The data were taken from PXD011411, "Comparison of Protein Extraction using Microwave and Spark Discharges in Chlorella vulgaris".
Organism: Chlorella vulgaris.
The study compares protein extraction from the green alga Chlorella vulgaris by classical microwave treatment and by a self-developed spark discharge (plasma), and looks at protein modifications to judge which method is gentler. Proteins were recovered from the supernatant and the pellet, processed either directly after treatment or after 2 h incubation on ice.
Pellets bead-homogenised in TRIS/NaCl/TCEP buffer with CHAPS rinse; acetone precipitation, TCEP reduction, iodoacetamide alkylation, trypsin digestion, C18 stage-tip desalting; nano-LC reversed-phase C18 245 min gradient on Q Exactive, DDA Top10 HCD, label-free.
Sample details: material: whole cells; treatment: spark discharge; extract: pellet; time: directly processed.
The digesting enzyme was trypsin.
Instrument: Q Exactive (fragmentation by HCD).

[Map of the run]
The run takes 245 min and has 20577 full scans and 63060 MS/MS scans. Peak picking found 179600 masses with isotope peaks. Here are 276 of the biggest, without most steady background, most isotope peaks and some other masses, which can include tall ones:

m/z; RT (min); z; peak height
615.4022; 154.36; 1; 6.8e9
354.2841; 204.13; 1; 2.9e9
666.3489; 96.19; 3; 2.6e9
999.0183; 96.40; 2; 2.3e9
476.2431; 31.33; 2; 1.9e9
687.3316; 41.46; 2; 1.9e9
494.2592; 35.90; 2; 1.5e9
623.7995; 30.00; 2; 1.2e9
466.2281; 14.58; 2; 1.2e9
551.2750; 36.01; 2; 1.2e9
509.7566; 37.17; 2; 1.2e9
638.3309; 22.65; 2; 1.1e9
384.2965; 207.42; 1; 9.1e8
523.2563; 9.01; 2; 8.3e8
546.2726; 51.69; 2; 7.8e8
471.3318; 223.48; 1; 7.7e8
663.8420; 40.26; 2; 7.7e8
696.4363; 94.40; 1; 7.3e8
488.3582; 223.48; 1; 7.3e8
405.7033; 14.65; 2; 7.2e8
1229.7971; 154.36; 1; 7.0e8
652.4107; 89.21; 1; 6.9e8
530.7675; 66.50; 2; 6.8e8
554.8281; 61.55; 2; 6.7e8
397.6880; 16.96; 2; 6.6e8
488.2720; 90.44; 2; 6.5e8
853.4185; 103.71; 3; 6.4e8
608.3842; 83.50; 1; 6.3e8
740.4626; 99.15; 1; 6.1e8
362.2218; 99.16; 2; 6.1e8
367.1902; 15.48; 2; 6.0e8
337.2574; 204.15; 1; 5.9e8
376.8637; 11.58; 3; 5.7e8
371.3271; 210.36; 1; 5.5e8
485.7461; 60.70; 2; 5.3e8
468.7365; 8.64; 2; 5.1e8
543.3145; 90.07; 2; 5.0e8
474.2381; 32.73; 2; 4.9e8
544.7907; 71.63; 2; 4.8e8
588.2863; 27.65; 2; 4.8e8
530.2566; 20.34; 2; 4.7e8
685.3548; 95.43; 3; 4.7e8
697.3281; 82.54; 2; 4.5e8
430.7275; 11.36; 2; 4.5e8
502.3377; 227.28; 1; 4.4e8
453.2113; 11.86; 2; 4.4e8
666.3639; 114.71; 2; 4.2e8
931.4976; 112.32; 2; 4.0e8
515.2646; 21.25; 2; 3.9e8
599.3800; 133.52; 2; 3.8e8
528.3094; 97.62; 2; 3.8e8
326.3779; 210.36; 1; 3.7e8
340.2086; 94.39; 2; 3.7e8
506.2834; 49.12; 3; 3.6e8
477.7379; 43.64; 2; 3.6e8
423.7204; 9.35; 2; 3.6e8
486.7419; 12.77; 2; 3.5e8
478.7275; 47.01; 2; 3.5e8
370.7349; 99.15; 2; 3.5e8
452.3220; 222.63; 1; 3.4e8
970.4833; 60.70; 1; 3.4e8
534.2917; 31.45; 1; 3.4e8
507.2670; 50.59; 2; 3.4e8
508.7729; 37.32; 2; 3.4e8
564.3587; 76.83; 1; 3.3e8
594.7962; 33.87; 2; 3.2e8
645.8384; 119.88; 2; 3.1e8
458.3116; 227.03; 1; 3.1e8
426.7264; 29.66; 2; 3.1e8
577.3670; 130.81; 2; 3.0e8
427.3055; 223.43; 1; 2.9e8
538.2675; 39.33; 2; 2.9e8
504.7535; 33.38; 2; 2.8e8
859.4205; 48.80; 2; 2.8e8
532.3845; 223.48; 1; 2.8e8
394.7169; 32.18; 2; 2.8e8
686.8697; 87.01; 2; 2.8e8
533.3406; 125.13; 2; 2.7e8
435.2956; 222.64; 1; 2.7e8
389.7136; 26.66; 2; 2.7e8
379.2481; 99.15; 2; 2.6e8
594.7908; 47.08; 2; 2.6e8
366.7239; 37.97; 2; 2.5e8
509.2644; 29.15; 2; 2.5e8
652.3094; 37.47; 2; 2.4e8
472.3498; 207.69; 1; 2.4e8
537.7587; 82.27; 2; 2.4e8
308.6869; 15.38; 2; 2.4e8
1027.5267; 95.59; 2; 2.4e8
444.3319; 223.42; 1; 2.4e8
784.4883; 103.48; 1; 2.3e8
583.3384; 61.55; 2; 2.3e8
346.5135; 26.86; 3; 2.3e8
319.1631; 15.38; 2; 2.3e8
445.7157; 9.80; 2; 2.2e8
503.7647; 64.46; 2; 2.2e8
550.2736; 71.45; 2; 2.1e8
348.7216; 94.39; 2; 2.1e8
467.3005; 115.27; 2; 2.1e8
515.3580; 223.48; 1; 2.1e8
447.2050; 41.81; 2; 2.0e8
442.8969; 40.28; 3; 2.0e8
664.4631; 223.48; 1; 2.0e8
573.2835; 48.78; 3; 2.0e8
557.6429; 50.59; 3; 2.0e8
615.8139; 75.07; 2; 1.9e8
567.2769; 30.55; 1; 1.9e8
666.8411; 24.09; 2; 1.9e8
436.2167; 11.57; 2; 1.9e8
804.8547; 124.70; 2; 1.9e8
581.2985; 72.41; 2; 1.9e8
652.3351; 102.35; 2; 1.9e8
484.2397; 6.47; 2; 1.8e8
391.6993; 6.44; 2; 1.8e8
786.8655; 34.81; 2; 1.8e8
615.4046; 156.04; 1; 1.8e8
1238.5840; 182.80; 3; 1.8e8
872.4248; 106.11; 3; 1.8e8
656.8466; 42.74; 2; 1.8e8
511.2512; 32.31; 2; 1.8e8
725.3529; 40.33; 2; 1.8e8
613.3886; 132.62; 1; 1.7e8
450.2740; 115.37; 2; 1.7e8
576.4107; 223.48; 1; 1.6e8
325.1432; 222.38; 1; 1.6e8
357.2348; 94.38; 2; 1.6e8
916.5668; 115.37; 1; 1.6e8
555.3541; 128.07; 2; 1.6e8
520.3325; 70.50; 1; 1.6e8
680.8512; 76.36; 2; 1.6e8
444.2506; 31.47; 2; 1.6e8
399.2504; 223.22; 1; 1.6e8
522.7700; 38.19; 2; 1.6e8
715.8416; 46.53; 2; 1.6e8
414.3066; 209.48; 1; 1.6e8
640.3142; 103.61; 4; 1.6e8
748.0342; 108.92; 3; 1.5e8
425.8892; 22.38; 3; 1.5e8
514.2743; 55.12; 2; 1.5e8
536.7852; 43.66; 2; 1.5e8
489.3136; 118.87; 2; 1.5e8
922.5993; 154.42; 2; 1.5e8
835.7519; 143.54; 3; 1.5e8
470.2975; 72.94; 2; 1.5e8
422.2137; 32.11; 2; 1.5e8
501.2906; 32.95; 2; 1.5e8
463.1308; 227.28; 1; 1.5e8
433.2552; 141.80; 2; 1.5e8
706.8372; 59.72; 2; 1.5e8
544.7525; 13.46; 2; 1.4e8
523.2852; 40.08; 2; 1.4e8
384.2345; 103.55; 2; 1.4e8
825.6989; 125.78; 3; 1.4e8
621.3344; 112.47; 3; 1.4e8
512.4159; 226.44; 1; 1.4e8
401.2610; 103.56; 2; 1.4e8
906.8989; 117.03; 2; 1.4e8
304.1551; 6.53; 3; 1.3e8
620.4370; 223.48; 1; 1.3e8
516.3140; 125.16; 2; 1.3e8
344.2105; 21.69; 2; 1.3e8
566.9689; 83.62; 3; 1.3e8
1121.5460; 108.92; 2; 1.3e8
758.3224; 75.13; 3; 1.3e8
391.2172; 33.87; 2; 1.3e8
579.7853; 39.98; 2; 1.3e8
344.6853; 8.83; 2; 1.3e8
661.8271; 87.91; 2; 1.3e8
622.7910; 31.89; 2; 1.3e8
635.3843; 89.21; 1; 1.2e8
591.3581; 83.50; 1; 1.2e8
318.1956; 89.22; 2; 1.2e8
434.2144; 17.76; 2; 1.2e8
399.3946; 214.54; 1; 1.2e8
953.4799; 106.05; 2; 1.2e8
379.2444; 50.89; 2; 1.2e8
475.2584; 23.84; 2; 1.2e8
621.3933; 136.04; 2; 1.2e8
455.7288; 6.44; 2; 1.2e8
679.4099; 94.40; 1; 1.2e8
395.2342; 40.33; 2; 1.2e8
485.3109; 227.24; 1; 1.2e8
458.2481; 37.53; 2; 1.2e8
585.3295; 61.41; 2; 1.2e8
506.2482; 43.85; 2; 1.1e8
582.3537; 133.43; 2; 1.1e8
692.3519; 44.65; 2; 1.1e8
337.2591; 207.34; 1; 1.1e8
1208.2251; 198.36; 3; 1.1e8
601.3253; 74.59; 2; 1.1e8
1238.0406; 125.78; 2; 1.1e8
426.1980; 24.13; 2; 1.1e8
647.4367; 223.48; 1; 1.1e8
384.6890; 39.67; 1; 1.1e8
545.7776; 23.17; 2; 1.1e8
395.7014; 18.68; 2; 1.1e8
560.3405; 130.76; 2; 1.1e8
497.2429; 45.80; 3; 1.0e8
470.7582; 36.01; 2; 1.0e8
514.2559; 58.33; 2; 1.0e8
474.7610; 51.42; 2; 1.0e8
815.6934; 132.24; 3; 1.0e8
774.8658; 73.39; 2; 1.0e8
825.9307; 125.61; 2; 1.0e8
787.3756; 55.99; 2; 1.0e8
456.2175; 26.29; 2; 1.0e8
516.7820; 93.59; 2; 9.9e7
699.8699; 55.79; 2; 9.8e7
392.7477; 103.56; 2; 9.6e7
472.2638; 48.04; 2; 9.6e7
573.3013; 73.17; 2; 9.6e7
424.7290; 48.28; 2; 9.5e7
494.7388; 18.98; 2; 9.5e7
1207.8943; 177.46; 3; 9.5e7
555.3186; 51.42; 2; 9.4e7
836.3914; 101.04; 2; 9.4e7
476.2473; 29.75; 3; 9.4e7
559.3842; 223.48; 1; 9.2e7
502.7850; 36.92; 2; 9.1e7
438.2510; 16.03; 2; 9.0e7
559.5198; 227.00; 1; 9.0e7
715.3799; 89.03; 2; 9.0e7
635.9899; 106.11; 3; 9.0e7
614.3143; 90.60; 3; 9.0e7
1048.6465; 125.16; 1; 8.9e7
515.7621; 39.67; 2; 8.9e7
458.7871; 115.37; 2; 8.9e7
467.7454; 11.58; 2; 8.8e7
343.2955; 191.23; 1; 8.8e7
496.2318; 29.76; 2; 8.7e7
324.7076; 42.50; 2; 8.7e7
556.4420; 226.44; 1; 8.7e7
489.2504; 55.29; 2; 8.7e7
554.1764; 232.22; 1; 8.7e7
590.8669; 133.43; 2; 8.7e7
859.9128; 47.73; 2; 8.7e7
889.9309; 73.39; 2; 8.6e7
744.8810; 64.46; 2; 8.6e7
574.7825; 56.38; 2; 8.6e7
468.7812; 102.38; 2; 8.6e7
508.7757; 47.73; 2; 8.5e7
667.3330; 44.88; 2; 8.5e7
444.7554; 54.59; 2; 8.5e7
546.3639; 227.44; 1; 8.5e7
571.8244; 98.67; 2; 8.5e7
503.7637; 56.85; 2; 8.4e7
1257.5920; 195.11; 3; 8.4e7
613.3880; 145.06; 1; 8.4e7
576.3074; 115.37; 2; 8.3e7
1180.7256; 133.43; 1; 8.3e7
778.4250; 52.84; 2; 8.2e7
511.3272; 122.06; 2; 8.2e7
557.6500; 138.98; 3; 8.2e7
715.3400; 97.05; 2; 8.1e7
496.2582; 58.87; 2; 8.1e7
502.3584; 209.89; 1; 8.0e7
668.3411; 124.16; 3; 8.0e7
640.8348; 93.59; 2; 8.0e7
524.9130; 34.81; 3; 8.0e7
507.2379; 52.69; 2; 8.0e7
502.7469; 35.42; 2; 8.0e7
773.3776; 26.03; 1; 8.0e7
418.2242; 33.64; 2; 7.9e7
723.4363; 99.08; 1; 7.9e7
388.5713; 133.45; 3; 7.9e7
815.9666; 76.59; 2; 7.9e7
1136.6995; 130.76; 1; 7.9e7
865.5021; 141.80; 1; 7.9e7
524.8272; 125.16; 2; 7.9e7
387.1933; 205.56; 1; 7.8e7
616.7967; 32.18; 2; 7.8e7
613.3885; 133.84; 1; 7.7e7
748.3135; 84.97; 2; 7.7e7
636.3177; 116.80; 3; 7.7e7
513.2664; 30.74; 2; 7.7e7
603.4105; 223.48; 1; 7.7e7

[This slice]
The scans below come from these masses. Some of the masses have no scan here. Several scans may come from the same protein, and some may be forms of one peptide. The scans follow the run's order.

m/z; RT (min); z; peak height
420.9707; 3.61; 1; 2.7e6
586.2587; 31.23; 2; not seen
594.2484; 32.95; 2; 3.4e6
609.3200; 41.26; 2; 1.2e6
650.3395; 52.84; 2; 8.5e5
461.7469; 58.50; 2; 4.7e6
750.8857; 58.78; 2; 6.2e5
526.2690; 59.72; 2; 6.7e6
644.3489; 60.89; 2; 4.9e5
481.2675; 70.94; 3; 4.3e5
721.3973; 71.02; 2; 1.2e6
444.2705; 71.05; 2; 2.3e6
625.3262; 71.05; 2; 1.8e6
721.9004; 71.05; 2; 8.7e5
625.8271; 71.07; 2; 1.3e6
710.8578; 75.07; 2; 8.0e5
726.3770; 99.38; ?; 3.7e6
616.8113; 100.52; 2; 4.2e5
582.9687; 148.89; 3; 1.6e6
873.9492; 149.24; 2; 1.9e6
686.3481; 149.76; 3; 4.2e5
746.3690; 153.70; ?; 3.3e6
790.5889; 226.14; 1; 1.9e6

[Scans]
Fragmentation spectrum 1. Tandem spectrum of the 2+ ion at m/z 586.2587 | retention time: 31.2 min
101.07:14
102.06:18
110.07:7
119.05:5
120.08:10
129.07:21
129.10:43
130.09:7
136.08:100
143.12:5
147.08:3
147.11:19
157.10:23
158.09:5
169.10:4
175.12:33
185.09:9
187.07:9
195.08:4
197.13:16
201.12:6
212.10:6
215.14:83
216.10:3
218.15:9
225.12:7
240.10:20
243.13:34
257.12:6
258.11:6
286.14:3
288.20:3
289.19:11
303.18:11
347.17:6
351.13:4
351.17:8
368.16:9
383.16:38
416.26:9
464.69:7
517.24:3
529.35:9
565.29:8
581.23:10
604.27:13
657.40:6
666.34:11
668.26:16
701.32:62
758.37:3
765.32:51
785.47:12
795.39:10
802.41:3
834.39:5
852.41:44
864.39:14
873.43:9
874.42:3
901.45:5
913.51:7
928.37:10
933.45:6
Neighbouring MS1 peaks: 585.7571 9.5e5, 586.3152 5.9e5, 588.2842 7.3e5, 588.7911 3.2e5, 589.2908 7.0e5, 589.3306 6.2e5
Hits: {"EIYPSSM(+15.99)GDR picked at isotope +1": "99%"}
Protein: ATP-grasp domain-containing protein (D9Q98_003518, A0A9D4TSP6)
Identified fragments:
m/z 102.06: a1
m/z 136.08: Y immonium
m/z 157.10: internal-PS-CO
m/z 158.09: y1-NH3
m/z 175.12: y1
m/z 185.09: internal-PS
m/z 215.14: a2
m/z 225.12: b2-H2O
m/z 243.13: b2
m/z 347.17: y3
m/z 351.17: y7-CH4SO 2+
m/z 383.16: y7 2+
m/z 464.69: y8 2+
m/z 517.24: y5-CH4SO
m/z 581.23: y5
m/z 604.27: y6-CH4SO
m/z 668.26: y6
m/z 701.32: y7-CH4SO
m/z 765.32: y7
m/z 928.37: y8

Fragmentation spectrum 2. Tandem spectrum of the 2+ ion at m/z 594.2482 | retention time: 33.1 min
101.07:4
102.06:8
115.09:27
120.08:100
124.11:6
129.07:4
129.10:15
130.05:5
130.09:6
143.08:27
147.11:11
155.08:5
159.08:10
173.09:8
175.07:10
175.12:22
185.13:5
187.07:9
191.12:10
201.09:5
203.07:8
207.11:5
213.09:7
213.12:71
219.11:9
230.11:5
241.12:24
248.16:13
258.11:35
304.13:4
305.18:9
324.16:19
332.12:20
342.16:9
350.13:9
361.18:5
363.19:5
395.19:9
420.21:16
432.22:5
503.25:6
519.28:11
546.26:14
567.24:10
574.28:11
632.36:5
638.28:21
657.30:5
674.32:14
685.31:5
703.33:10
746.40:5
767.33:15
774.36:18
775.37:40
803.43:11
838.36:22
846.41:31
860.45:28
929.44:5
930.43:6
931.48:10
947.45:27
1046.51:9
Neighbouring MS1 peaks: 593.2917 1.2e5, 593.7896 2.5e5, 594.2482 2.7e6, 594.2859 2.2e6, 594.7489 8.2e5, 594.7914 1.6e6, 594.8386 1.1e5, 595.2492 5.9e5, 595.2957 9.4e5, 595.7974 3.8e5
Hits: {"DSFAEAGM(+15.99)DTK": "99%"}
Protein: Acetohydroxy-acid reductoisomerase (D9Q98_007282, A0A9D4TL87)
Identified fragments:
m/z 102.06: E immonium
m/z 120.08: F immonium
m/z 129.10: y1-H2O
m/z 130.09: y1-NH3
m/z 147.11: y1
m/z 175.07: a2
m/z 203.07: b2
m/z 248.16: y2
m/z 332.12: b3-H2O
m/z 350.13: b3
m/z 363.19: y3
m/z 503.25: y5-CH4SO
m/z 567.24: y5
m/z 574.28: y6-CH4SO
m/z 638.28: y6
m/z 703.33: y7-CH4SO
m/z 767.33: y7
m/z 774.36: y8-CH4SO
m/z 838.36: y8
Probable co-eluting peptide: AADAGGNLVDSAK [z=2] - b2 143.08, b3 258.11, y3 305.18, y4 420.21, y5 519.28, y6 632.36, y8 803.43, y9 860.45, y10 931.48, y11 1046.51

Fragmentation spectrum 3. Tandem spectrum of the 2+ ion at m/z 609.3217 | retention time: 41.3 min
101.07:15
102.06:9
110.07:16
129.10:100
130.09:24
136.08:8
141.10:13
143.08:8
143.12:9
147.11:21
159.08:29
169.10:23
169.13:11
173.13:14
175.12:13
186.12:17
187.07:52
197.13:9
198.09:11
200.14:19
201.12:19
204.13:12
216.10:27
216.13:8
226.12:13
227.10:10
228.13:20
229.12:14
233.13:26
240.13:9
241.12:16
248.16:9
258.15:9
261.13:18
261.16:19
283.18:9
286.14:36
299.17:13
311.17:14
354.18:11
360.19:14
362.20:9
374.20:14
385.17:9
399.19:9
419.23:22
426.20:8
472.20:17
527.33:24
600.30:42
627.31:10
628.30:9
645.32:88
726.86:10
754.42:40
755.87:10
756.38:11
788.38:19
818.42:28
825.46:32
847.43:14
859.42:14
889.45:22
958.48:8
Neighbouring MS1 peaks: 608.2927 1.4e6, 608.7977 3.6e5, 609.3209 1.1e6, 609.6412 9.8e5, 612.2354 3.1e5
Hits: {"GASLAGSM(+15.99)PVGVR": "70%"}
Protein: ATP-grasp domain-containing protein (D9Q98_003518, A0A9D4TSP6), if the peptide is right
Identified fragments:
m/z 101.07: a2
m/z 175.12: y1
m/z 198.09: b3-H2O
m/z 216.10: b3
m/z 311.17: b4-H2O
m/z 527.33: y5
m/z 627.31: b8-CH4SO
m/z 754.42: y8-CH4SO
m/z 818.42: y8
m/z 825.46: y9-CH4SO
m/z 889.45: y9

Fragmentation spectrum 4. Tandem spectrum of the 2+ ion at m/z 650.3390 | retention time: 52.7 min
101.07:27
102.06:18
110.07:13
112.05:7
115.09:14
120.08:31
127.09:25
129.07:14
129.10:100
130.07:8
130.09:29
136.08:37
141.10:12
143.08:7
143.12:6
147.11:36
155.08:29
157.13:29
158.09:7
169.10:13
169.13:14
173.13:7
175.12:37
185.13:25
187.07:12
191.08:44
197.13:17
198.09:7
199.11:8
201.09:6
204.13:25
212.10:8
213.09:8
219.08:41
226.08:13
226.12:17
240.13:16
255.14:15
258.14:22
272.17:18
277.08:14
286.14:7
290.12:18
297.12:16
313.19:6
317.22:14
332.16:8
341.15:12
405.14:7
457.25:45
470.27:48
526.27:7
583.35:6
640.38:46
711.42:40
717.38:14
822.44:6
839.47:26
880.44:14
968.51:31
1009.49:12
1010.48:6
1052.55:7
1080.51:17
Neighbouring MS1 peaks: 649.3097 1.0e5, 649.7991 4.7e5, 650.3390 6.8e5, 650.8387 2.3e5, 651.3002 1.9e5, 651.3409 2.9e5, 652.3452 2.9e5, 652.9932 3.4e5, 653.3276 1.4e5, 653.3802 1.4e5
Hits: {"ALM(+15.99)EQAGLPTPR": "99%"}
Protein: ATP-grasp domain-containing protein (D9Q98_003518, A0A9D4TSP6)
Identified fragments:
m/z 101.07: Q immonium
m/z 102.06: E immonium
m/z 157.13: a2
m/z 158.09: y1-NH3
m/z 175.12: y1
m/z 185.13: b2
m/z 255.14: y2-NH3
m/z 272.17: y2
m/z 332.16: b3
m/z 405.14: internal-M(+15.99)EQ
m/z 470.27: y4
m/z 583.35: y5
m/z 640.38: y6
m/z 711.42: y7
m/z 822.44: y8-NH3
m/z 839.47: y8
m/z 968.51: y9
m/z 1010.48: b10-H2O

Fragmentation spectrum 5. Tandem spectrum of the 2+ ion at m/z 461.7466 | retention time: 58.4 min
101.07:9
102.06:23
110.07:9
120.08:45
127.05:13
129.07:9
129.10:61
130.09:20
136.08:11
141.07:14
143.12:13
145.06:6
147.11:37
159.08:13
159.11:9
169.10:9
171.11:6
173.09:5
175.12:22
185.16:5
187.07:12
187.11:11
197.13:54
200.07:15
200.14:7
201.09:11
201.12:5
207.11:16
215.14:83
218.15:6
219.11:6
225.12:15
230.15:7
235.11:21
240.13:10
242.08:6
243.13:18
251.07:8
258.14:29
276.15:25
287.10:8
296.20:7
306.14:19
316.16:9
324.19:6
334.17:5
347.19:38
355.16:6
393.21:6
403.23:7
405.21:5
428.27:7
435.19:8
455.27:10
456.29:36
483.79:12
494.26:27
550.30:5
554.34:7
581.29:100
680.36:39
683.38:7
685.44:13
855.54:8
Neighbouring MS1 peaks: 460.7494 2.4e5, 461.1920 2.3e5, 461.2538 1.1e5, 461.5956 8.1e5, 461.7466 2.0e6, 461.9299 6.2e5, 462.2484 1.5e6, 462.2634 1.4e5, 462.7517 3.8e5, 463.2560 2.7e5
Hits: {"ELVSFAEK": "99%"}
Protein: Acetohydroxy-acid reductoisomerase (D9Q98_007282, A0A9D4TL87)
Identified fragments:
m/z 102.06: a1
m/z 120.08: F immonium
m/z 129.10: y1-H2O
m/z 130.09: y1-NH3
m/z 147.11: y1
m/z 159.11: internal-VS-CO
m/z 169.10: internal-VS-H2O
m/z 173.09: internal-AE-CO
m/z 187.11: internal-VS
m/z 201.09: internal-AE
m/z 207.11: internal-SF-CO
m/z 215.14: a2
m/z 219.11: internal-FA
m/z 225.12: b2-H2O
m/z 235.11: internal-SF
m/z 243.13: b2
m/z 258.14: y2-H2O
m/z 276.15: y2
m/z 306.14: internal-SFA
m/z 316.16: internal-VSF-H2O
m/z 324.19: b3-H2O
m/z 334.17: internal-VSF
m/z 347.19: y3
m/z 405.21: internal-VSFA
m/z 435.19: internal-SFAE
m/z 494.26: y4
m/z 581.29: y5
m/z 680.36: y6

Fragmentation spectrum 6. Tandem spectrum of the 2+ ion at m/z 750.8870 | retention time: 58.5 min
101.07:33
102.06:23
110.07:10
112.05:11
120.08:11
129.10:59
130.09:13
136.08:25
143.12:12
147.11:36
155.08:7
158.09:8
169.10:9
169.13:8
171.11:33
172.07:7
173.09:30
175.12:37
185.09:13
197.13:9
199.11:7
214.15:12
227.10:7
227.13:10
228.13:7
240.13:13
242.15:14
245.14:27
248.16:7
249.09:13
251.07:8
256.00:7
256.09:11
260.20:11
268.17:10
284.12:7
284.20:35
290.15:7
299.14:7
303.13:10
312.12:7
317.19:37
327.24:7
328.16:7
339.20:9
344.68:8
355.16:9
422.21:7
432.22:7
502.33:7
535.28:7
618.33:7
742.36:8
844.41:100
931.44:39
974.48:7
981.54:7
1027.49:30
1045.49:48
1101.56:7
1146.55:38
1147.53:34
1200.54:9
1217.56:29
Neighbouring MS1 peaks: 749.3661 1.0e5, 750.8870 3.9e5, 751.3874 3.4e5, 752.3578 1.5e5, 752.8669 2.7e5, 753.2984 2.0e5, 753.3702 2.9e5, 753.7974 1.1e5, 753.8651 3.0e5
Hits: {"LGLATNSPESVDAAR": "99%"}
Protein: ATP-grasp domain-containing protein (D9Q98_003518, A0A9D4TSP6)
Identified fragments:
m/z 102.06: E immonium
m/z 143.12: a2
m/z 155.08: internal-AT-H2O
m/z 158.09: y1-NH3
m/z 171.11: b2
m/z 173.09: internal-AT
m/z 175.12: y1
m/z 185.09: internal-SP
m/z 199.11: internal-PE-CO
m/z 227.10: internal-PE
m/z 242.15: internal-GLA
m/z 284.20: b3
m/z 303.13: internal-TNS
m/z 317.19: y3
m/z 432.22: y4
m/z 618.33: y6
m/z 742.36: precursor-NH3 2+
m/z 844.41: y8
m/z 931.44: y9
m/z 1027.49: y10-H2O
m/z 1045.49: y10
m/z 1146.55: y11
m/z 1200.54: y12-NH3
m/z 1217.56: y12

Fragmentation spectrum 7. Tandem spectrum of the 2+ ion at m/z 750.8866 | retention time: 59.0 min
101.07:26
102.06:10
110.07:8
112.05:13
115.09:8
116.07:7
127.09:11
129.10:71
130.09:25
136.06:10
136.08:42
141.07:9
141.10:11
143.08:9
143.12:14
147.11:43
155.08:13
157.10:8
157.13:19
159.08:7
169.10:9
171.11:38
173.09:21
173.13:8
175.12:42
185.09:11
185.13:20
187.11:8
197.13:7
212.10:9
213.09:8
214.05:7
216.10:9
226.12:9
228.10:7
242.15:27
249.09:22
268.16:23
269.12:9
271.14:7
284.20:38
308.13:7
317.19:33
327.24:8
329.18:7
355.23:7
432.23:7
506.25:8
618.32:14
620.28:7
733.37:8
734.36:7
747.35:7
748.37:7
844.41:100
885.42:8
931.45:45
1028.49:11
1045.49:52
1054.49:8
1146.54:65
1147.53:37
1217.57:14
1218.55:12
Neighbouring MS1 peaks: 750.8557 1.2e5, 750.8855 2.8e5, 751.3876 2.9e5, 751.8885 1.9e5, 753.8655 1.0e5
Same precursor as scan 6. Recurring here: that scan's y1, y3, y6, y8, y9, y10, y11 and y12.
Hits: {"LGLATNSPESVDAAR": "99%"}
Protein: ATP-grasp domain-containing protein (D9Q98_003518, A0A9D4TSP6)
Identified fragments:
m/z 102.06: E immonium
m/z 115.09: internal-AA-CO
m/z 143.08: internal-AA
m/z 143.12: a2
m/z 155.08: internal-AT-H2O
m/z 157.10: internal-SP-CO
m/z 157.13: internal-LA-CO
m/z 169.10: internal-SV-H2O
m/z 171.11: b2
m/z 173.09: internal-AT
m/z 175.12: y1
m/z 185.09: internal-SP
m/z 185.13: internal-LA
m/z 187.11: internal-SV
m/z 216.10: internal-TN
m/z 242.15: internal-GLA
m/z 284.20: b3
m/z 317.19: y3
m/z 327.24: a4
m/z 355.23: b4
m/z 618.32: y6
m/z 844.41: y8
m/z 931.45: y9
m/z 1045.49: y10
m/z 1146.54: y11
m/z 1217.57: y12

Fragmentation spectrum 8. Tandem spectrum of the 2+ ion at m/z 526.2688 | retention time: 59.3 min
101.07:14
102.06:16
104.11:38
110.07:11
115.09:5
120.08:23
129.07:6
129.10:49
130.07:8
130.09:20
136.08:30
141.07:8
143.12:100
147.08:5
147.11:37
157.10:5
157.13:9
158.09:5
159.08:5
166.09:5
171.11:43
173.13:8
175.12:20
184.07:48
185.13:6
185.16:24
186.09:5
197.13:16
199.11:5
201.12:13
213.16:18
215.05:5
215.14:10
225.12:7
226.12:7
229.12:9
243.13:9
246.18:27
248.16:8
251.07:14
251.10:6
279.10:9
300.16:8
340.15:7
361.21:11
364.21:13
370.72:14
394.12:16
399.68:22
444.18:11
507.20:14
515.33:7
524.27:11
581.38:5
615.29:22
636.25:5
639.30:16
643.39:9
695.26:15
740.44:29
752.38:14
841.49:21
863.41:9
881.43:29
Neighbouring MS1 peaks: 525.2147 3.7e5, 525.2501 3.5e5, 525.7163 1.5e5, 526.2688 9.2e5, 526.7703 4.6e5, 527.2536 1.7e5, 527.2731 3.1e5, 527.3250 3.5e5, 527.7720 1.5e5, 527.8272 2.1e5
Hits: {"AVELDYDVK": "99%"}
Protein: Acetohydroxy-acid reductoisomerase (D9Q98_007282, A0A9D4TL87)
Identified fragments:
m/z 102.06: E immonium
m/z 129.10: y1-H2O
m/z 130.09: y1-NH3
m/z 136.08: Y immonium
m/z 143.12: a2
m/z 147.11: y1
m/z 171.11: b2
m/z 246.18: y2
m/z 300.16: b3
m/z 361.21: y3
m/z 394.12: internal-DYD
m/z 524.27: y4
m/z 639.30: y5
m/z 752.38: y6
m/z 863.41: y7-H2O
m/z 881.43: y7

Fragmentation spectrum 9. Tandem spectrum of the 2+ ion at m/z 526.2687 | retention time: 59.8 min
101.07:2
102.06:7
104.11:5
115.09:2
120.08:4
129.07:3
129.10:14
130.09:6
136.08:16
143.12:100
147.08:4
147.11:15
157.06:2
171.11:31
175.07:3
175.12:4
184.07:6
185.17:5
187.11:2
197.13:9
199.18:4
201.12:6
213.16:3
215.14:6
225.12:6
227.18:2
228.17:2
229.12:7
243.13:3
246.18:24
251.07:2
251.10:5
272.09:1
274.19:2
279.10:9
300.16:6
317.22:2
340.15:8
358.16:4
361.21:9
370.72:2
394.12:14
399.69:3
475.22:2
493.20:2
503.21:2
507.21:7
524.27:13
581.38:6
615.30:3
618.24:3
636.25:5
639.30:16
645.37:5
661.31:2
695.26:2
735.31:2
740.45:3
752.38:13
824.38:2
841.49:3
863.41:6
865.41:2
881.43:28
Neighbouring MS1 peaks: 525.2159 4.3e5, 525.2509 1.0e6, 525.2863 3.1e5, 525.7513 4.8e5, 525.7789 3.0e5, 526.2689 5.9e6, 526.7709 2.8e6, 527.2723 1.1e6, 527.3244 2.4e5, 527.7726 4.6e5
The same precursor as scan 8. The peaks in common include that scan's b3, y1, y2, y3, y4, y5, y6 and y7.
Hits: {"AVELDYDVK": "99%"}
Protein: Acetohydroxy-acid reductoisomerase (D9Q98_007282, A0A9D4TL87)
Identified fragments:
m/z 102.06: E immonium
m/z 129.10: y1-H2O
m/z 130.09: y1-NH3
m/z 136.08: Y immonium
m/z 143.12: a2
m/z 147.11: y1
m/z 171.11: b2
m/z 201.12: internal-VE-CO
m/z 215.14: internal-EL-CO
m/z 225.12: internal-EL-H2O
m/z 228.17: y2-H2O
m/z 229.12: internal-VE
m/z 243.13: internal-EL
m/z 246.18: y2
m/z 251.10: internal-DY-CO
m/z 279.10: internal-DY
m/z 300.16: b3
m/z 340.15: internal-ELD-H2O
m/z 358.16: internal-ELD
m/z 361.21: y3
m/z 394.12: internal-DYD
m/z 493.20: internal-DYDV
m/z 507.21: internal-LDYD
m/z 524.27: y4
m/z 639.30: y5
m/z 752.38: y6
m/z 863.41: y7-H2O
m/z 881.43: y7

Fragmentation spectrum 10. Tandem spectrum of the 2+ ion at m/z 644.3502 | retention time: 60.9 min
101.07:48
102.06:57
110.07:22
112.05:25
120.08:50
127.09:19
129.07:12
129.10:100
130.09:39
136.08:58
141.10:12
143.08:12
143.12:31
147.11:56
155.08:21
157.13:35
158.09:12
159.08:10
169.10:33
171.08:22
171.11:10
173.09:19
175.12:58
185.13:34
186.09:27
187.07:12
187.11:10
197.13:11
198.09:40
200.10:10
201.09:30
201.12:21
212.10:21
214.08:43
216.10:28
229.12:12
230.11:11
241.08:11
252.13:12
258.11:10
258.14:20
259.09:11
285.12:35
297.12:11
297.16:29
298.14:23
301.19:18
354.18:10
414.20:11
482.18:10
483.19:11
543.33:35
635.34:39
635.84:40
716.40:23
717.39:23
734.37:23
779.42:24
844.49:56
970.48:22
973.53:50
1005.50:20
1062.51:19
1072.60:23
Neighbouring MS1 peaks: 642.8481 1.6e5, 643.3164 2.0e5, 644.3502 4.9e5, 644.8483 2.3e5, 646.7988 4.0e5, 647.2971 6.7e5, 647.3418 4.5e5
Hits: {"QSVESITGPITR": "90%"}
Protein: Acetohydroxy-acid reductoisomerase (D9Q98_007282, A0A9D4TL87)
Identified fragments:
m/z 101.07: a1
m/z 102.06: E immonium
m/z 158.09: y1-NH3
m/z 175.12: y1
m/z 198.09: b2-H2O
m/z 216.10: b2
m/z 297.16: b3-H2O
m/z 298.14: b3-NH3
m/z 543.33: y5
m/z 635.34: precursor-H2O 2+
m/z 635.84: precursor-NH3 2+
m/z 844.49: y8
m/z 973.53: y9
m/z 1072.60: y10

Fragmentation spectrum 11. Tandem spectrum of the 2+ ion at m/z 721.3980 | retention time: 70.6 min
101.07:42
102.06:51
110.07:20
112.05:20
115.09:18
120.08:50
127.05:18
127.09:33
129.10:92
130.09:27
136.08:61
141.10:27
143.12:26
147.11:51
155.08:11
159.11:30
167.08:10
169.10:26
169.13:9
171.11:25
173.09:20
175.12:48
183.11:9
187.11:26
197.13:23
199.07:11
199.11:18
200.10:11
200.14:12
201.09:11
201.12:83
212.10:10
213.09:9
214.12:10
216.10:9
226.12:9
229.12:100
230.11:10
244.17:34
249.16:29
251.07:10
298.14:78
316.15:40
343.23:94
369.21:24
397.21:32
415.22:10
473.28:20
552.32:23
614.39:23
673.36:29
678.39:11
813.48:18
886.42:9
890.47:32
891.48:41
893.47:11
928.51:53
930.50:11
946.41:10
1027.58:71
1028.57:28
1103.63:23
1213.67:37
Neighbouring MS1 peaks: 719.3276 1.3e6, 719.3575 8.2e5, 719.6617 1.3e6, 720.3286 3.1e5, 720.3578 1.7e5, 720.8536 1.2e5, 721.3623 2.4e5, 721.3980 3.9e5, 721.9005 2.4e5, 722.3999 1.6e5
Hits: {"VESVVDAQTGLPVK": "99%"}
Protein: Coatomer subunit delta (D9Q98_010566, A0A9D4TQQ1)
Identified fragments:
m/z 101.07: Q immonium
m/z 102.06: E immonium
m/z 129.10: y1-H2O
m/z 130.09: y1-NH3
m/z 147.11: y1
m/z 201.12: a2
m/z 229.12: b2
m/z 298.14: b3-H2O
m/z 316.15: b3
m/z 343.23: y3
m/z 369.21: internal-TGLP
m/z 397.21: b4-H2O
m/z 415.22: b4
m/z 614.39: y6
m/z 813.48: y8
m/z 928.51: y9
m/z 1027.58: y10
m/z 1213.67: y12

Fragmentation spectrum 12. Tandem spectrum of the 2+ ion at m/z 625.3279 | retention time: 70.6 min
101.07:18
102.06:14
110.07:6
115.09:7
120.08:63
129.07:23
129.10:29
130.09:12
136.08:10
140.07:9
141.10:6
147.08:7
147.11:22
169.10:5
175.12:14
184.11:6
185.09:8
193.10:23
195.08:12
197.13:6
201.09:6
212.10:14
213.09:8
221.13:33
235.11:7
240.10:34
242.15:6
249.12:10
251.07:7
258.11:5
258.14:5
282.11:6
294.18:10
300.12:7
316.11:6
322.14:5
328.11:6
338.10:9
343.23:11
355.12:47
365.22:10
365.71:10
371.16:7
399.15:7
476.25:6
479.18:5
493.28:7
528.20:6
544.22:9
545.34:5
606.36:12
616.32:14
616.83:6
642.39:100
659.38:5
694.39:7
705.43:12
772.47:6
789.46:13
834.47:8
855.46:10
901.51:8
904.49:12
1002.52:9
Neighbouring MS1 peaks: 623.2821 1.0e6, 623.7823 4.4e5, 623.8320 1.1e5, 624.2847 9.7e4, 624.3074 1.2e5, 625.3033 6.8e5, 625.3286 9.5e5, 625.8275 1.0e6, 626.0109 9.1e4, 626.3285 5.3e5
Hits: {"QTDAEVIQAFK": "90%"}
Protein: Acetohydroxy-acid reductoisomerase (D9Q98_007282, A0A9D4TL87)
Identified fragments:
m/z 101.07: a1
m/z 102.06: E immonium
m/z 120.08: F immonium
m/z 129.10: y1-H2O
m/z 130.09: y1-NH3
m/z 147.11: y1
m/z 212.10: b2-H2O
m/z 213.09: b2-NH3
m/z 294.18: y2
m/z 316.11: internal-DAE
m/z 328.11: b3-NH3
m/z 365.22: y3
m/z 399.15: b4-NH3
m/z 476.25: y4-NH3
m/z 493.28: y4
m/z 528.20: b5-NH3
m/z 606.36: y5
m/z 616.32: precursor-H2O 2+
m/z 705.43: y6
m/z 834.47: y7
m/z 1002.52: y9-H2O

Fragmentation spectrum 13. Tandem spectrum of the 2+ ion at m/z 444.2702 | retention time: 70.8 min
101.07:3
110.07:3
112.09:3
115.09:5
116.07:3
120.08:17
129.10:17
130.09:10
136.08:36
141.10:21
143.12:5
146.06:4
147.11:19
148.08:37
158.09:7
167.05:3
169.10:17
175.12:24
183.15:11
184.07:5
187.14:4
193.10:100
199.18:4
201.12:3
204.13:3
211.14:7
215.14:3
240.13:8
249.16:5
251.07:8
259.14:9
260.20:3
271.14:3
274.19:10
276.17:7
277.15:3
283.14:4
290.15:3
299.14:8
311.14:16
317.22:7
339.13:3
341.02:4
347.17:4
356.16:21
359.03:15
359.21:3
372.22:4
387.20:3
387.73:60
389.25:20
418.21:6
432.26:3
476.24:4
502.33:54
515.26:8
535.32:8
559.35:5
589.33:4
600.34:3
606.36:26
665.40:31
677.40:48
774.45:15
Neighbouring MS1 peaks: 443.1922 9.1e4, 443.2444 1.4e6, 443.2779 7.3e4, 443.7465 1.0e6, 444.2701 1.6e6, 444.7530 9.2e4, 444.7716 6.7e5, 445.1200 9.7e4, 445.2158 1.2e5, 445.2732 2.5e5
Hits: {"LPAAFAGIK": "99%"}
Protein: Acetohydroxy-acid reductoisomerase (D9Q98_007282, A0A9D4TL87)
Identified fragments:
m/z 120.08: F immonium
m/z 129.10: y1-H2O
m/z 130.09: y1-NH3
m/z 147.11: y1
m/z 183.15: a2
m/z 211.14: b2
m/z 240.13: internal-PAA
m/z 260.20: y2
m/z 290.15: internal-AAF
m/z 317.22: y3
m/z 347.17: internal-AFAG
m/z 387.20: internal-PAAF
m/z 387.73: y8 2+
m/z 515.26: internal-PAAFAG
m/z 535.32: y5
m/z 606.36: y6
m/z 677.40: y7
m/z 774.45: y8

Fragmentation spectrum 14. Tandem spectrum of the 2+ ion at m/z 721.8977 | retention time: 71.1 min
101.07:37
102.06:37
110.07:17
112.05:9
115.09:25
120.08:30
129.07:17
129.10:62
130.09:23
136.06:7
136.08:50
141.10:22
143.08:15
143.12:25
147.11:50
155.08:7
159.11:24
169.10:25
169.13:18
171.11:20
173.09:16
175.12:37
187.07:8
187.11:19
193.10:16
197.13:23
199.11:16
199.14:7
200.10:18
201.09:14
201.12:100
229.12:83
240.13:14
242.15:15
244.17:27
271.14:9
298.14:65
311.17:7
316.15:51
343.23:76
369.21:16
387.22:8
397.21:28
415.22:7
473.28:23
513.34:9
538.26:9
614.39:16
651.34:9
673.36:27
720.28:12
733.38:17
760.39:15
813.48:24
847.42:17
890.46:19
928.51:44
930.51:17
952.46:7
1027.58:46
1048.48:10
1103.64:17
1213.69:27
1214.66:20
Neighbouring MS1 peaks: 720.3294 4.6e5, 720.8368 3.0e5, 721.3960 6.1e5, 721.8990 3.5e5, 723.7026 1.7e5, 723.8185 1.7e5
Hits: {"VESVVDAQTGLPVK picked at isotope +1": "99%"}
Protein: Coatomer subunit delta (D9Q98_010566, A0A9D4TQQ1)
Identified fragments:
m/z 101.07: Q immonium
m/z 102.06: E immonium
m/z 129.10: y1-H2O
m/z 130.09: y1-NH3
m/z 143.12: internal-GL-CO
m/z 147.11: y1
m/z 159.11: internal-SV-CO
m/z 169.10: internal-SV-H2O
m/z 169.13: internal-PV-CO
m/z 171.11: internal-GL
m/z 187.07: internal-DA
m/z 187.11: internal-SV
m/z 197.13: internal-PV
m/z 199.14: internal-VV
m/z 200.10: internal-AQ
m/z 201.12: a2
m/z 229.12: b2
m/z 298.14: b3-H2O
m/z 316.15: b3
m/z 343.23: y3
m/z 369.21: internal-TGLP
m/z 387.22: a4
m/z 397.21: b4-H2O
m/z 415.22: b4
m/z 513.34: y5
m/z 614.39: y6
m/z 813.48: y8
m/z 928.51: y9
m/z 1027.58: y10

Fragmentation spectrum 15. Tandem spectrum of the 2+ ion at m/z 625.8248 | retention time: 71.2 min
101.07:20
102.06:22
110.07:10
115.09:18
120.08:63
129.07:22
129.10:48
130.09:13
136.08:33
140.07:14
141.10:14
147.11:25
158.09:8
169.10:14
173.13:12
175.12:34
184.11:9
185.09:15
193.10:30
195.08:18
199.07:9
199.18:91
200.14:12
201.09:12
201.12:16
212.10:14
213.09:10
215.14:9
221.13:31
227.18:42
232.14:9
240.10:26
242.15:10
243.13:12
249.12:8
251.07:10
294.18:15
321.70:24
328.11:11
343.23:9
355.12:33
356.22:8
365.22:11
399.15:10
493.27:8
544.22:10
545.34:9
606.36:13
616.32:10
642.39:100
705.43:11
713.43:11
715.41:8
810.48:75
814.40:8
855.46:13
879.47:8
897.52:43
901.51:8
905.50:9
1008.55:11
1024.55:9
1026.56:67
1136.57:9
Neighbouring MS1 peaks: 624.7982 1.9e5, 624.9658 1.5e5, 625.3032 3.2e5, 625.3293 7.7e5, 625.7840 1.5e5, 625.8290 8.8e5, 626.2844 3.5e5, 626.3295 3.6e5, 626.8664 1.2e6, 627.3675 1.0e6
Hits: {"QTDAEVIQAFK picked at isotope +1": "98%"}
Protein: Acetohydroxy-acid reductoisomerase (D9Q98_007282, A0A9D4TL87)
Identified fragments:
m/z 101.07: a1
m/z 102.06: E immonium
m/z 120.08: F immonium
m/z 129.10: y1-H2O
m/z 130.09: y1-NH3
m/z 147.11: y1
m/z 212.10: b2-H2O
m/z 213.09: b2-NH3
m/z 294.18: y2
m/z 328.11: b3-NH3
m/z 365.22: y3
m/z 399.15: b4-NH3
m/z 493.27: y4
m/z 606.36: y5
m/z 616.32: precursor-H2O 2+
m/z 705.43: y6
m/z 905.50: y8

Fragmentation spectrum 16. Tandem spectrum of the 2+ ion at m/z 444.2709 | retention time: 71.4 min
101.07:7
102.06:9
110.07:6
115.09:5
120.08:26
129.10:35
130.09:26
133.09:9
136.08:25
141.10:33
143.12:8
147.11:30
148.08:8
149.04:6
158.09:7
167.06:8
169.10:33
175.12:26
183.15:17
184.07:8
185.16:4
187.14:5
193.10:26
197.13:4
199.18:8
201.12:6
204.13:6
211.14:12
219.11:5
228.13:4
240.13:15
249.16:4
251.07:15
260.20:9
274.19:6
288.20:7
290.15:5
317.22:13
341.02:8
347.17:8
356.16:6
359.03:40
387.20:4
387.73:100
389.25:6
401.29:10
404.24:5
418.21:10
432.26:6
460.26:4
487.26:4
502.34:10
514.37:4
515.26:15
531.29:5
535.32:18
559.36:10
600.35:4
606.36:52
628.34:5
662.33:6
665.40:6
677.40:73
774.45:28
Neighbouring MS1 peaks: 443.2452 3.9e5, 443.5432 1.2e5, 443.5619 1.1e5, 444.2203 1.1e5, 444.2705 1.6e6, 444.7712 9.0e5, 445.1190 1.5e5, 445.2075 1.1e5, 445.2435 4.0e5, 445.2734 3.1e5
Same precursor as scan 13. Shared peaks include that scan's y1, y2, y3, y5, y6, y7, y8 and y8 2+.
Hits: {"LPAAFAGIK": "99%"}
Protein: Acetohydroxy-acid reductoisomerase (D9Q98_007282, A0A9D4TL87)
Identified fragments:
m/z 120.08: F immonium
m/z 129.10: y1-H2O
m/z 130.09: y1-NH3
m/z 141.10: internal-PA-CO
m/z 147.11: y1
m/z 169.10: internal-PA
m/z 183.15: a2
m/z 211.14: b2
m/z 219.11: internal-AF
m/z 240.13: internal-PAA
m/z 260.20: y2
m/z 290.15: internal-AAF
m/z 317.22: y3
m/z 347.17: internal-AFAG
m/z 387.20: internal-PAAF
m/z 387.73: y8 2+
m/z 515.26: internal-PAAFAG
m/z 535.32: y5
m/z 600.35: a7
m/z 606.36: y6
m/z 628.34: b7
m/z 677.40: y7
m/z 774.45: y8

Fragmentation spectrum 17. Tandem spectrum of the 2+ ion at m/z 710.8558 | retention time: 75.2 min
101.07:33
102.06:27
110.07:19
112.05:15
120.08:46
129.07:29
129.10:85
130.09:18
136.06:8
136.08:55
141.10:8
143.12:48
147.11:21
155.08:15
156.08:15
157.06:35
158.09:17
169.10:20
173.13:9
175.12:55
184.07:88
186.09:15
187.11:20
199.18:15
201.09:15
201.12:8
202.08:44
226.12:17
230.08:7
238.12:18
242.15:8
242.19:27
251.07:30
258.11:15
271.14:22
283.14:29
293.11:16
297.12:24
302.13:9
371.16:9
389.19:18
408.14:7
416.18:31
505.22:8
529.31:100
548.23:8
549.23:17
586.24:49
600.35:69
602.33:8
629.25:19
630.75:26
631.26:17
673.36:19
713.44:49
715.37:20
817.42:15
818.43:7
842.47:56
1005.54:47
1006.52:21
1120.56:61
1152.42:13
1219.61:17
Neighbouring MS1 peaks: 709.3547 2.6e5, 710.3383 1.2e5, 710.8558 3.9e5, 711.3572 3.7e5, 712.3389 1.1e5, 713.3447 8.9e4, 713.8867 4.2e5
Hits: {"(+57.02)-GSVDYELAPGSLR": "70%"}
Protein: ATP-grasp domain-containing protein (D9Q98_003518, A0A9D4TSP6), if the peptide is right
Identified fragments:
m/z 102.06: E immonium
m/z 136.08: Y immonium
m/z 141.10: internal-AP-CO
m/z 155.08: internal-PG
m/z 158.09: y1-NH3
m/z 169.10: internal-AP
m/z 173.13: internal-SL-CO
m/z 175.12: y1
m/z 184.07: b2-H2O
m/z 187.11: internal-SV
m/z 201.12: internal-SL
m/z 202.08: b2
m/z 226.12: internal-APG
m/z 283.14: b3-H2O
m/z 293.11: internal-YE
m/z 302.13: internal-SVD
m/z 408.14: internal-DYE
m/z 416.18: b4
m/z 529.31: y5
m/z 600.35: y6
m/z 713.44: y7
m/z 842.47: y8
m/z 1005.54: y9
m/z 1120.56: y10

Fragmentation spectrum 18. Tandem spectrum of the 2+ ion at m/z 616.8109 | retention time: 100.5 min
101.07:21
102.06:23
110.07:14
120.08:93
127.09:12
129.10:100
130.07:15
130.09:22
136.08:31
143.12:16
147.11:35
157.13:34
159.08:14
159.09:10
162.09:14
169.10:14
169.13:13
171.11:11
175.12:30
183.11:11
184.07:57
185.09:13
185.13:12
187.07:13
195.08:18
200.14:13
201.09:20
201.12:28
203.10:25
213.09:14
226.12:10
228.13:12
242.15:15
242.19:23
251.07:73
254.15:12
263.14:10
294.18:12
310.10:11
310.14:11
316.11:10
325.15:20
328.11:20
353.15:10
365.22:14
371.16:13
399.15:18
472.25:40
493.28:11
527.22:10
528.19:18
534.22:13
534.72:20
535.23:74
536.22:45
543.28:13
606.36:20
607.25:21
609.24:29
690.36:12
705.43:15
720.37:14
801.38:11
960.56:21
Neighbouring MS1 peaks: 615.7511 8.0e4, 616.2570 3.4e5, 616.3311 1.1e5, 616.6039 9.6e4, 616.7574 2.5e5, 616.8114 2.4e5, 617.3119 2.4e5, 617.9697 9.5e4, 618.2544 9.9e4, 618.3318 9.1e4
Compared with scan 12, this peptide measures about 17.03 Da lighter. Recurring here: scan 12's y1, y2, y3, y4, y5 and y6.
Hits: {"(-17.03)-QTDAEVIQAFK": "99%"}
Protein: Acetohydroxy-acid reductoisomerase (D9Q98_007282, A0A9D4TL87)
Identified fragments:
m/z 101.07: Q immonium
m/z 102.06: E immonium
m/z 120.08: F immonium
m/z 129.10: y1-H2O
m/z 130.09: y1-NH3
m/z 147.11: y1
m/z 185.09: a2
m/z 195.08: b2-H2O
m/z 213.09: b2
m/z 294.18: y2
m/z 310.10: b3-H2O
m/z 316.11: internal-DAE
m/z 328.11: b3
m/z 365.22: y3
m/z 371.16: a4
m/z 399.15: b4
m/z 493.28: y4
m/z 528.19: b5
m/z 606.36: y5
m/z 609.24: b6-H2O
m/z 705.43: y6

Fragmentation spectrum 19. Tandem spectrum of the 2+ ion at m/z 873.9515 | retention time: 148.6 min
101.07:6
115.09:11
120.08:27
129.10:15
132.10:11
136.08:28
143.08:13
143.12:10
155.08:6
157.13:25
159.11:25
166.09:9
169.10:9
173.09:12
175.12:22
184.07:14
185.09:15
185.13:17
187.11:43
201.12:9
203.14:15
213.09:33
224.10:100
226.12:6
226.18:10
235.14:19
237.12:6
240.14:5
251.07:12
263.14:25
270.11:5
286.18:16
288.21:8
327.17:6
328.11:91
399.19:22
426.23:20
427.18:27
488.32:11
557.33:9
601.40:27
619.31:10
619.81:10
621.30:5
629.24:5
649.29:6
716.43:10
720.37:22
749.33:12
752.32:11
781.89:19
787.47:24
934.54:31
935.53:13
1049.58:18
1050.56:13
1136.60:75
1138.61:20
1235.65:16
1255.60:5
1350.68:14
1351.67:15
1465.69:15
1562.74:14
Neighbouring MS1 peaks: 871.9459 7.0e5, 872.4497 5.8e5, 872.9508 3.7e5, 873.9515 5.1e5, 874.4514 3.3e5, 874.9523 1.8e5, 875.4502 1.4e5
Hits: {"ALPDDVSDFADLSLLR": "99%"}
Protein: ATP-grasp domain-containing protein (D9Q98_003518, A0A9D4TSP6)
Identified fragments:
m/z 120.08: F immonium
m/z 157.13: a2
m/z 175.12: y1
m/z 185.13: b2
m/z 288.21: y2
m/z 328.11: internal-PDD
m/z 427.18: internal-PDDV
m/z 488.32: y4
m/z 601.40: y5
m/z 629.24: internal-PDDVSD
m/z 716.43: y6
m/z 781.89: y14 2+
m/z 787.47: y7
m/z 934.54: y8
m/z 1049.58: y9
m/z 1136.60: y10
m/z 1235.65: y11
m/z 1350.68: y12
m/z 1351.67: y12 isotope
m/z 1465.69: y13
m/z 1562.74: y14

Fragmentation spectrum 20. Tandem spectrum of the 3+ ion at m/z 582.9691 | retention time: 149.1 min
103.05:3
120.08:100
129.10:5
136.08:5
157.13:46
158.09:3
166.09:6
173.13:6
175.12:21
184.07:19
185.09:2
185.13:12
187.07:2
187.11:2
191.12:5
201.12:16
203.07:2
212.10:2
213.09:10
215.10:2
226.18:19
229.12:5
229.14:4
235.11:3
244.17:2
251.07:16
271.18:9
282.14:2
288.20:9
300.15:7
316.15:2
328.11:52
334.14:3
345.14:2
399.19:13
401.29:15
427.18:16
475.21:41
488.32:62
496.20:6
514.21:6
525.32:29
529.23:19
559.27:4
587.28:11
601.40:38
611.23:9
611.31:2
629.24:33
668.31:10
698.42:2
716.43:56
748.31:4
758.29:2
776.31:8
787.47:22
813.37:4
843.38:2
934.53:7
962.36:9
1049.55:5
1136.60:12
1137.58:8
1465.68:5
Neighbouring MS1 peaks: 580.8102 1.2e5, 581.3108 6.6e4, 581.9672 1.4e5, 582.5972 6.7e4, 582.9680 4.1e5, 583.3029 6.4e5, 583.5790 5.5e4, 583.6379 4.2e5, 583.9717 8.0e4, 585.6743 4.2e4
The same neutral mass as scan 19, at another charge and at about the same time. The peaks in common include that scan's y1, y2, y4, y5, y6, y7, y8 and y10.
Hits: {"ALPDDVSDFADLSLLR": "99%"}
Protein: ATP-grasp domain-containing protein (D9Q98_003518, A0A9D4TSP6)
Identified fragments:
m/z 120.08: F immonium
m/z 157.13: a2
m/z 158.09: y1-NH3
m/z 173.13: internal-LS-CO
m/z 175.12: y1
m/z 185.09: internal-PD-CO
m/z 185.13: b2
m/z 187.07: internal-AD
m/z 187.11: internal-VS
m/z 201.12: internal-LS
m/z 203.07: internal-SD
m/z 213.09: internal-PD
m/z 215.10: internal-DV
m/z 229.12: internal-DL
m/z 271.18: y2-NH3
m/z 288.20: y2
m/z 316.15: internal-DLS
m/z 328.11: internal-PDD
m/z 334.14: internal-DFA
m/z 401.29: y3
m/z 427.18: internal-PDDV
m/z 488.32: y4
m/z 514.21: internal-PDDVS
m/z 601.40: y5
m/z 629.24: internal-PDDVSD
m/z 698.42: y6-H2O
m/z 716.43: y6
m/z 787.47: y7
m/z 813.37: b8
m/z 934.53: y8
m/z 1136.60: y10

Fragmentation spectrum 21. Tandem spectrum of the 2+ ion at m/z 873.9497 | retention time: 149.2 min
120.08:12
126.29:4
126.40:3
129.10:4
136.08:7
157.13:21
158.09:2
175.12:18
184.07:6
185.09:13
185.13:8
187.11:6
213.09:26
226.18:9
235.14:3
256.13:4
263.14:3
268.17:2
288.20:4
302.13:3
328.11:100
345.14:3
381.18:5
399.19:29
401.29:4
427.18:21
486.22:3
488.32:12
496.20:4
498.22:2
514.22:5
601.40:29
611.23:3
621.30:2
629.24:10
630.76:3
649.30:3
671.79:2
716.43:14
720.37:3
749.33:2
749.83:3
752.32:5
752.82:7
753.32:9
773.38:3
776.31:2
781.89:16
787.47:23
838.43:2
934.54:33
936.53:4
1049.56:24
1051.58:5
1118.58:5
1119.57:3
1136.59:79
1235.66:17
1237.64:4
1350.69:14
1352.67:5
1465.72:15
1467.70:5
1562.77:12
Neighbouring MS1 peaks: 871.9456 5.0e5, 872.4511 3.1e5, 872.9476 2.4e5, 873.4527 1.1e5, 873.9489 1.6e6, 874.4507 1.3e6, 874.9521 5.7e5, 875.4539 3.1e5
The same neutral mass as scan 20, in a different charge state and at about the same time. The peaks in common include that scan's y2, y3, y4, y5, y6, y7, y8 and y10.
Hits: {"ALPDDVSDFADLSLLR": "99%"}
Protein: ATP-grasp domain-containing protein (D9Q98_003518, A0A9D4TSP6)
Identified fragments:
m/z 120.08: F immonium
m/z 157.13: a2
m/z 158.09: y1-NH3
m/z 175.12: y1
m/z 185.09: internal-PD-CO
m/z 185.13: b2
m/z 187.11: internal-VS
m/z 213.09: internal-PD
m/z 288.20: y2
m/z 302.13: internal-DVS
m/z 328.11: internal-PDD
m/z 401.29: y3
m/z 427.18: internal-PDDV
m/z 488.32: y4
m/z 514.22: internal-PDDVS
m/z 601.40: y5
m/z 629.24: internal-PDDVSD
m/z 716.43: y6
m/z 781.89: y14 2+
m/z 787.47: y7
m/z 838.43: y15 2+
m/z 934.54: y8
m/z 1049.56: y9
m/z 1118.58: y10-H2O
m/z 1119.57: y10-NH3
m/z 1136.59: y10
m/z 1235.66: y11
m/z 1350.69: y12
m/z 1465.72: y13
m/z 1562.77: y14

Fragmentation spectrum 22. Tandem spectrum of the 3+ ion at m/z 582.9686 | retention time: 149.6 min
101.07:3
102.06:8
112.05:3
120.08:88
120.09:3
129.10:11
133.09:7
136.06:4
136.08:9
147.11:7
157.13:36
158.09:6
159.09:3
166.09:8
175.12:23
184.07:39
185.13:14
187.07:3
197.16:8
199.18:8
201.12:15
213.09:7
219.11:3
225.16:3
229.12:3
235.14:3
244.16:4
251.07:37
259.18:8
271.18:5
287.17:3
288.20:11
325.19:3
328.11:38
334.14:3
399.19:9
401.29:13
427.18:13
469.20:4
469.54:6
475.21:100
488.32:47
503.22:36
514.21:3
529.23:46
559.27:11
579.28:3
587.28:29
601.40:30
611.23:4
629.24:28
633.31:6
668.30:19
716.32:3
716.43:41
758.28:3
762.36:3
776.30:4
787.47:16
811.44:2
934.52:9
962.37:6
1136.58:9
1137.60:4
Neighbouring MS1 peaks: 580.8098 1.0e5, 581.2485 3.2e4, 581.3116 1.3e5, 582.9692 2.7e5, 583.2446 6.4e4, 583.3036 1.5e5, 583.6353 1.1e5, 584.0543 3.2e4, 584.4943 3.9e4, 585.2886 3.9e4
The same neutral mass as scan 21, in a different charge state and at about the same time. Recurring here: scan 21's y2, y3, y4, y5, y6, y7, y8 and y10.
Hits: {"ALPDDVSDFADLSLLR": "99%"}
Protein: ATP-grasp domain-containing protein (D9Q98_003518, A0A9D4TSP6)
Identified fragments:
m/z 120.08: F immonium
m/z 157.13: a2
m/z 158.09: y1-NH3
m/z 175.12: y1
m/z 185.13: b2
m/z 271.18: y2-NH3
m/z 288.20: y2
m/z 328.11: internal-PDD
m/z 334.14: internal-DFA
m/z 401.29: y3
m/z 427.18: internal-PDDV
m/z 488.32: y4
m/z 514.21: internal-PDDVS
m/z 601.40: y5
m/z 629.24: internal-PDDVSD
m/z 716.43: y6
m/z 787.47: y7
m/z 934.52: y8
m/z 1136.58: y10

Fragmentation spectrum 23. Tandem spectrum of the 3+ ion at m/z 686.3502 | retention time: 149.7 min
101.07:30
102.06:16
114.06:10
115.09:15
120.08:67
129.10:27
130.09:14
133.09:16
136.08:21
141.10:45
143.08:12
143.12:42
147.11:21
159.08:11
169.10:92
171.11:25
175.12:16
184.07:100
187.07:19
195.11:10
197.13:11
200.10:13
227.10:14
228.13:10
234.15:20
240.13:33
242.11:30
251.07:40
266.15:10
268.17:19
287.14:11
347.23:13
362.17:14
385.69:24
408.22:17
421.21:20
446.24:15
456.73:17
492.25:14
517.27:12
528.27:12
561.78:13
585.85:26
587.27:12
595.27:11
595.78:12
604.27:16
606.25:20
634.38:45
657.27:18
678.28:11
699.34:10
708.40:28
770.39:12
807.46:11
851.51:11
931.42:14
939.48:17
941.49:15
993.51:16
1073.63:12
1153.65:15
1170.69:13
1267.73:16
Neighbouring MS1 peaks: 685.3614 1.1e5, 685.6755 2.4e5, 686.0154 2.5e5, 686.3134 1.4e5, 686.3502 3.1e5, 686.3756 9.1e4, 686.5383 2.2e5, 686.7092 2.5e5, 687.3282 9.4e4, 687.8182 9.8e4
Hits: {"AVGFTEADGTLGEVFDVISK picked at isotope +2": "90%"}
Protein: Acetohydroxy-acid reductoisomerase (D9Q98_007282, A0A9D4TL87)
Identified fragments:
m/z 102.06: E immonium
m/z 120.08: F immonium
m/z 129.10: y1-H2O
m/z 130.09: y1-NH3
m/z 143.12: a2
m/z 147.11: y1
m/z 171.11: b2
m/z 228.13: b3
m/z 234.15: y2
m/z 347.23: y3
m/z 362.17: internal-VFD
m/z 708.40: y6
m/z 807.46: y7
m/z 931.42: b10-H2O
m/z 993.51: y9

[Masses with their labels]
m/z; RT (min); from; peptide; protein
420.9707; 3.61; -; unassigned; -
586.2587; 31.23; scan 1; EIYPSSM(+15.99)GDR picked at isotope +1; ATP-grasp domain-containing protein (A0A9D4TSP6)
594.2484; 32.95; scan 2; DSFAEAGM(+15.99)DTK; Acetohydroxy-acid reductoisomerase (A0A9D4TL87)
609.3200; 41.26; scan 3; GASLAGSM(+15.99)PVGVR (uncertain); ATP-grasp domain-containing protein (A0A9D4TSP6), if the peptide is right
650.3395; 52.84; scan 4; ALM(+15.99)EQAGLPTPR; ATP-grasp domain-containing protein (A0A9D4TSP6)
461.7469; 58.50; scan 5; ELVSFAEK; Acetohydroxy-acid reductoisomerase (A0A9D4TL87)
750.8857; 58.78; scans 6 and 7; LGLATNSPESVDAAR; ATP-grasp domain-containing protein (A0A9D4TSP6)
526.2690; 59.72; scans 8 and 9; AVELDYDVK; Acetohydroxy-acid reductoisomerase (A0A9D4TL87)
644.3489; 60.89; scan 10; QSVESITGPITR; Acetohydroxy-acid reductoisomerase (A0A9D4TL87)
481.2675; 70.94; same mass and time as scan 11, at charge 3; VESVVDAQTGLPVK; Coatomer subunit delta (A0A9D4TQQ1)
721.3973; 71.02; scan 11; VESVVDAQTGLPVK; Coatomer subunit delta (A0A9D4TQQ1)
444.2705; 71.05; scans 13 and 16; LPAAFAGIK; Acetohydroxy-acid reductoisomerase (A0A9D4TL87)
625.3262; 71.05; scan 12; QTDAEVIQAFK; Acetohydroxy-acid reductoisomerase (A0A9D4TL87)
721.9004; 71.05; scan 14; VESVVDAQTGLPVK picked at isotope +1; Coatomer subunit delta (A0A9D4TQQ1)
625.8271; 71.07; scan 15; QTDAEVIQAFK picked at isotope +1; Acetohydroxy-acid reductoisomerase (A0A9D4TL87)
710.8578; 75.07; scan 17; (+57.02)-GSVDYELAPGSLR (uncertain); ATP-grasp domain-containing protein (A0A9D4TSP6), if the peptide is right
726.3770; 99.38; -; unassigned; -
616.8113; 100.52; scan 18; (-17.03)-QTDAEVIQAFK; Acetohydroxy-acid reductoisomerase (A0A9D4TL87)
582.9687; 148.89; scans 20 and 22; ALPDDVSDFADLSLLR; ATP-grasp domain-containing protein (A0A9D4TSP6)
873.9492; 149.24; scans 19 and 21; ALPDDVSDFADLSLLR; ATP-grasp domain-containing protein (A0A9D4TSP6)
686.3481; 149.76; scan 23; AVGFTEADGTLGEVFDVISK picked at isotope +2; Acetohydroxy-acid reductoisomerase (A0A9D4TL87)
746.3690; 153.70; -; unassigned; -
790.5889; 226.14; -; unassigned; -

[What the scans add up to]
- Scans 1, 4, 6, 7, 19, 20, 21 and 22: 4 peptides of ATP-grasp domain-containing protein (D9Q98_003518, A0A9D4TSP6). These scans cover residues 35-50, 85-94, 257-271 and 278-289 of its 594 residues. Scans 3 and 17 may belong here too.
- Scans 2, 5, 8, 9, 10, 12, 13, 15, 16, 18 and 23: 7 peptides of Acetohydroxy-acid reductoisomerase (D9Q98_007282, A0A9D4TL87). These scans cover residues 45-53, 58-65, 80-88, 108-118, 135-154, 313-324 and 504-514 of its 562 residues.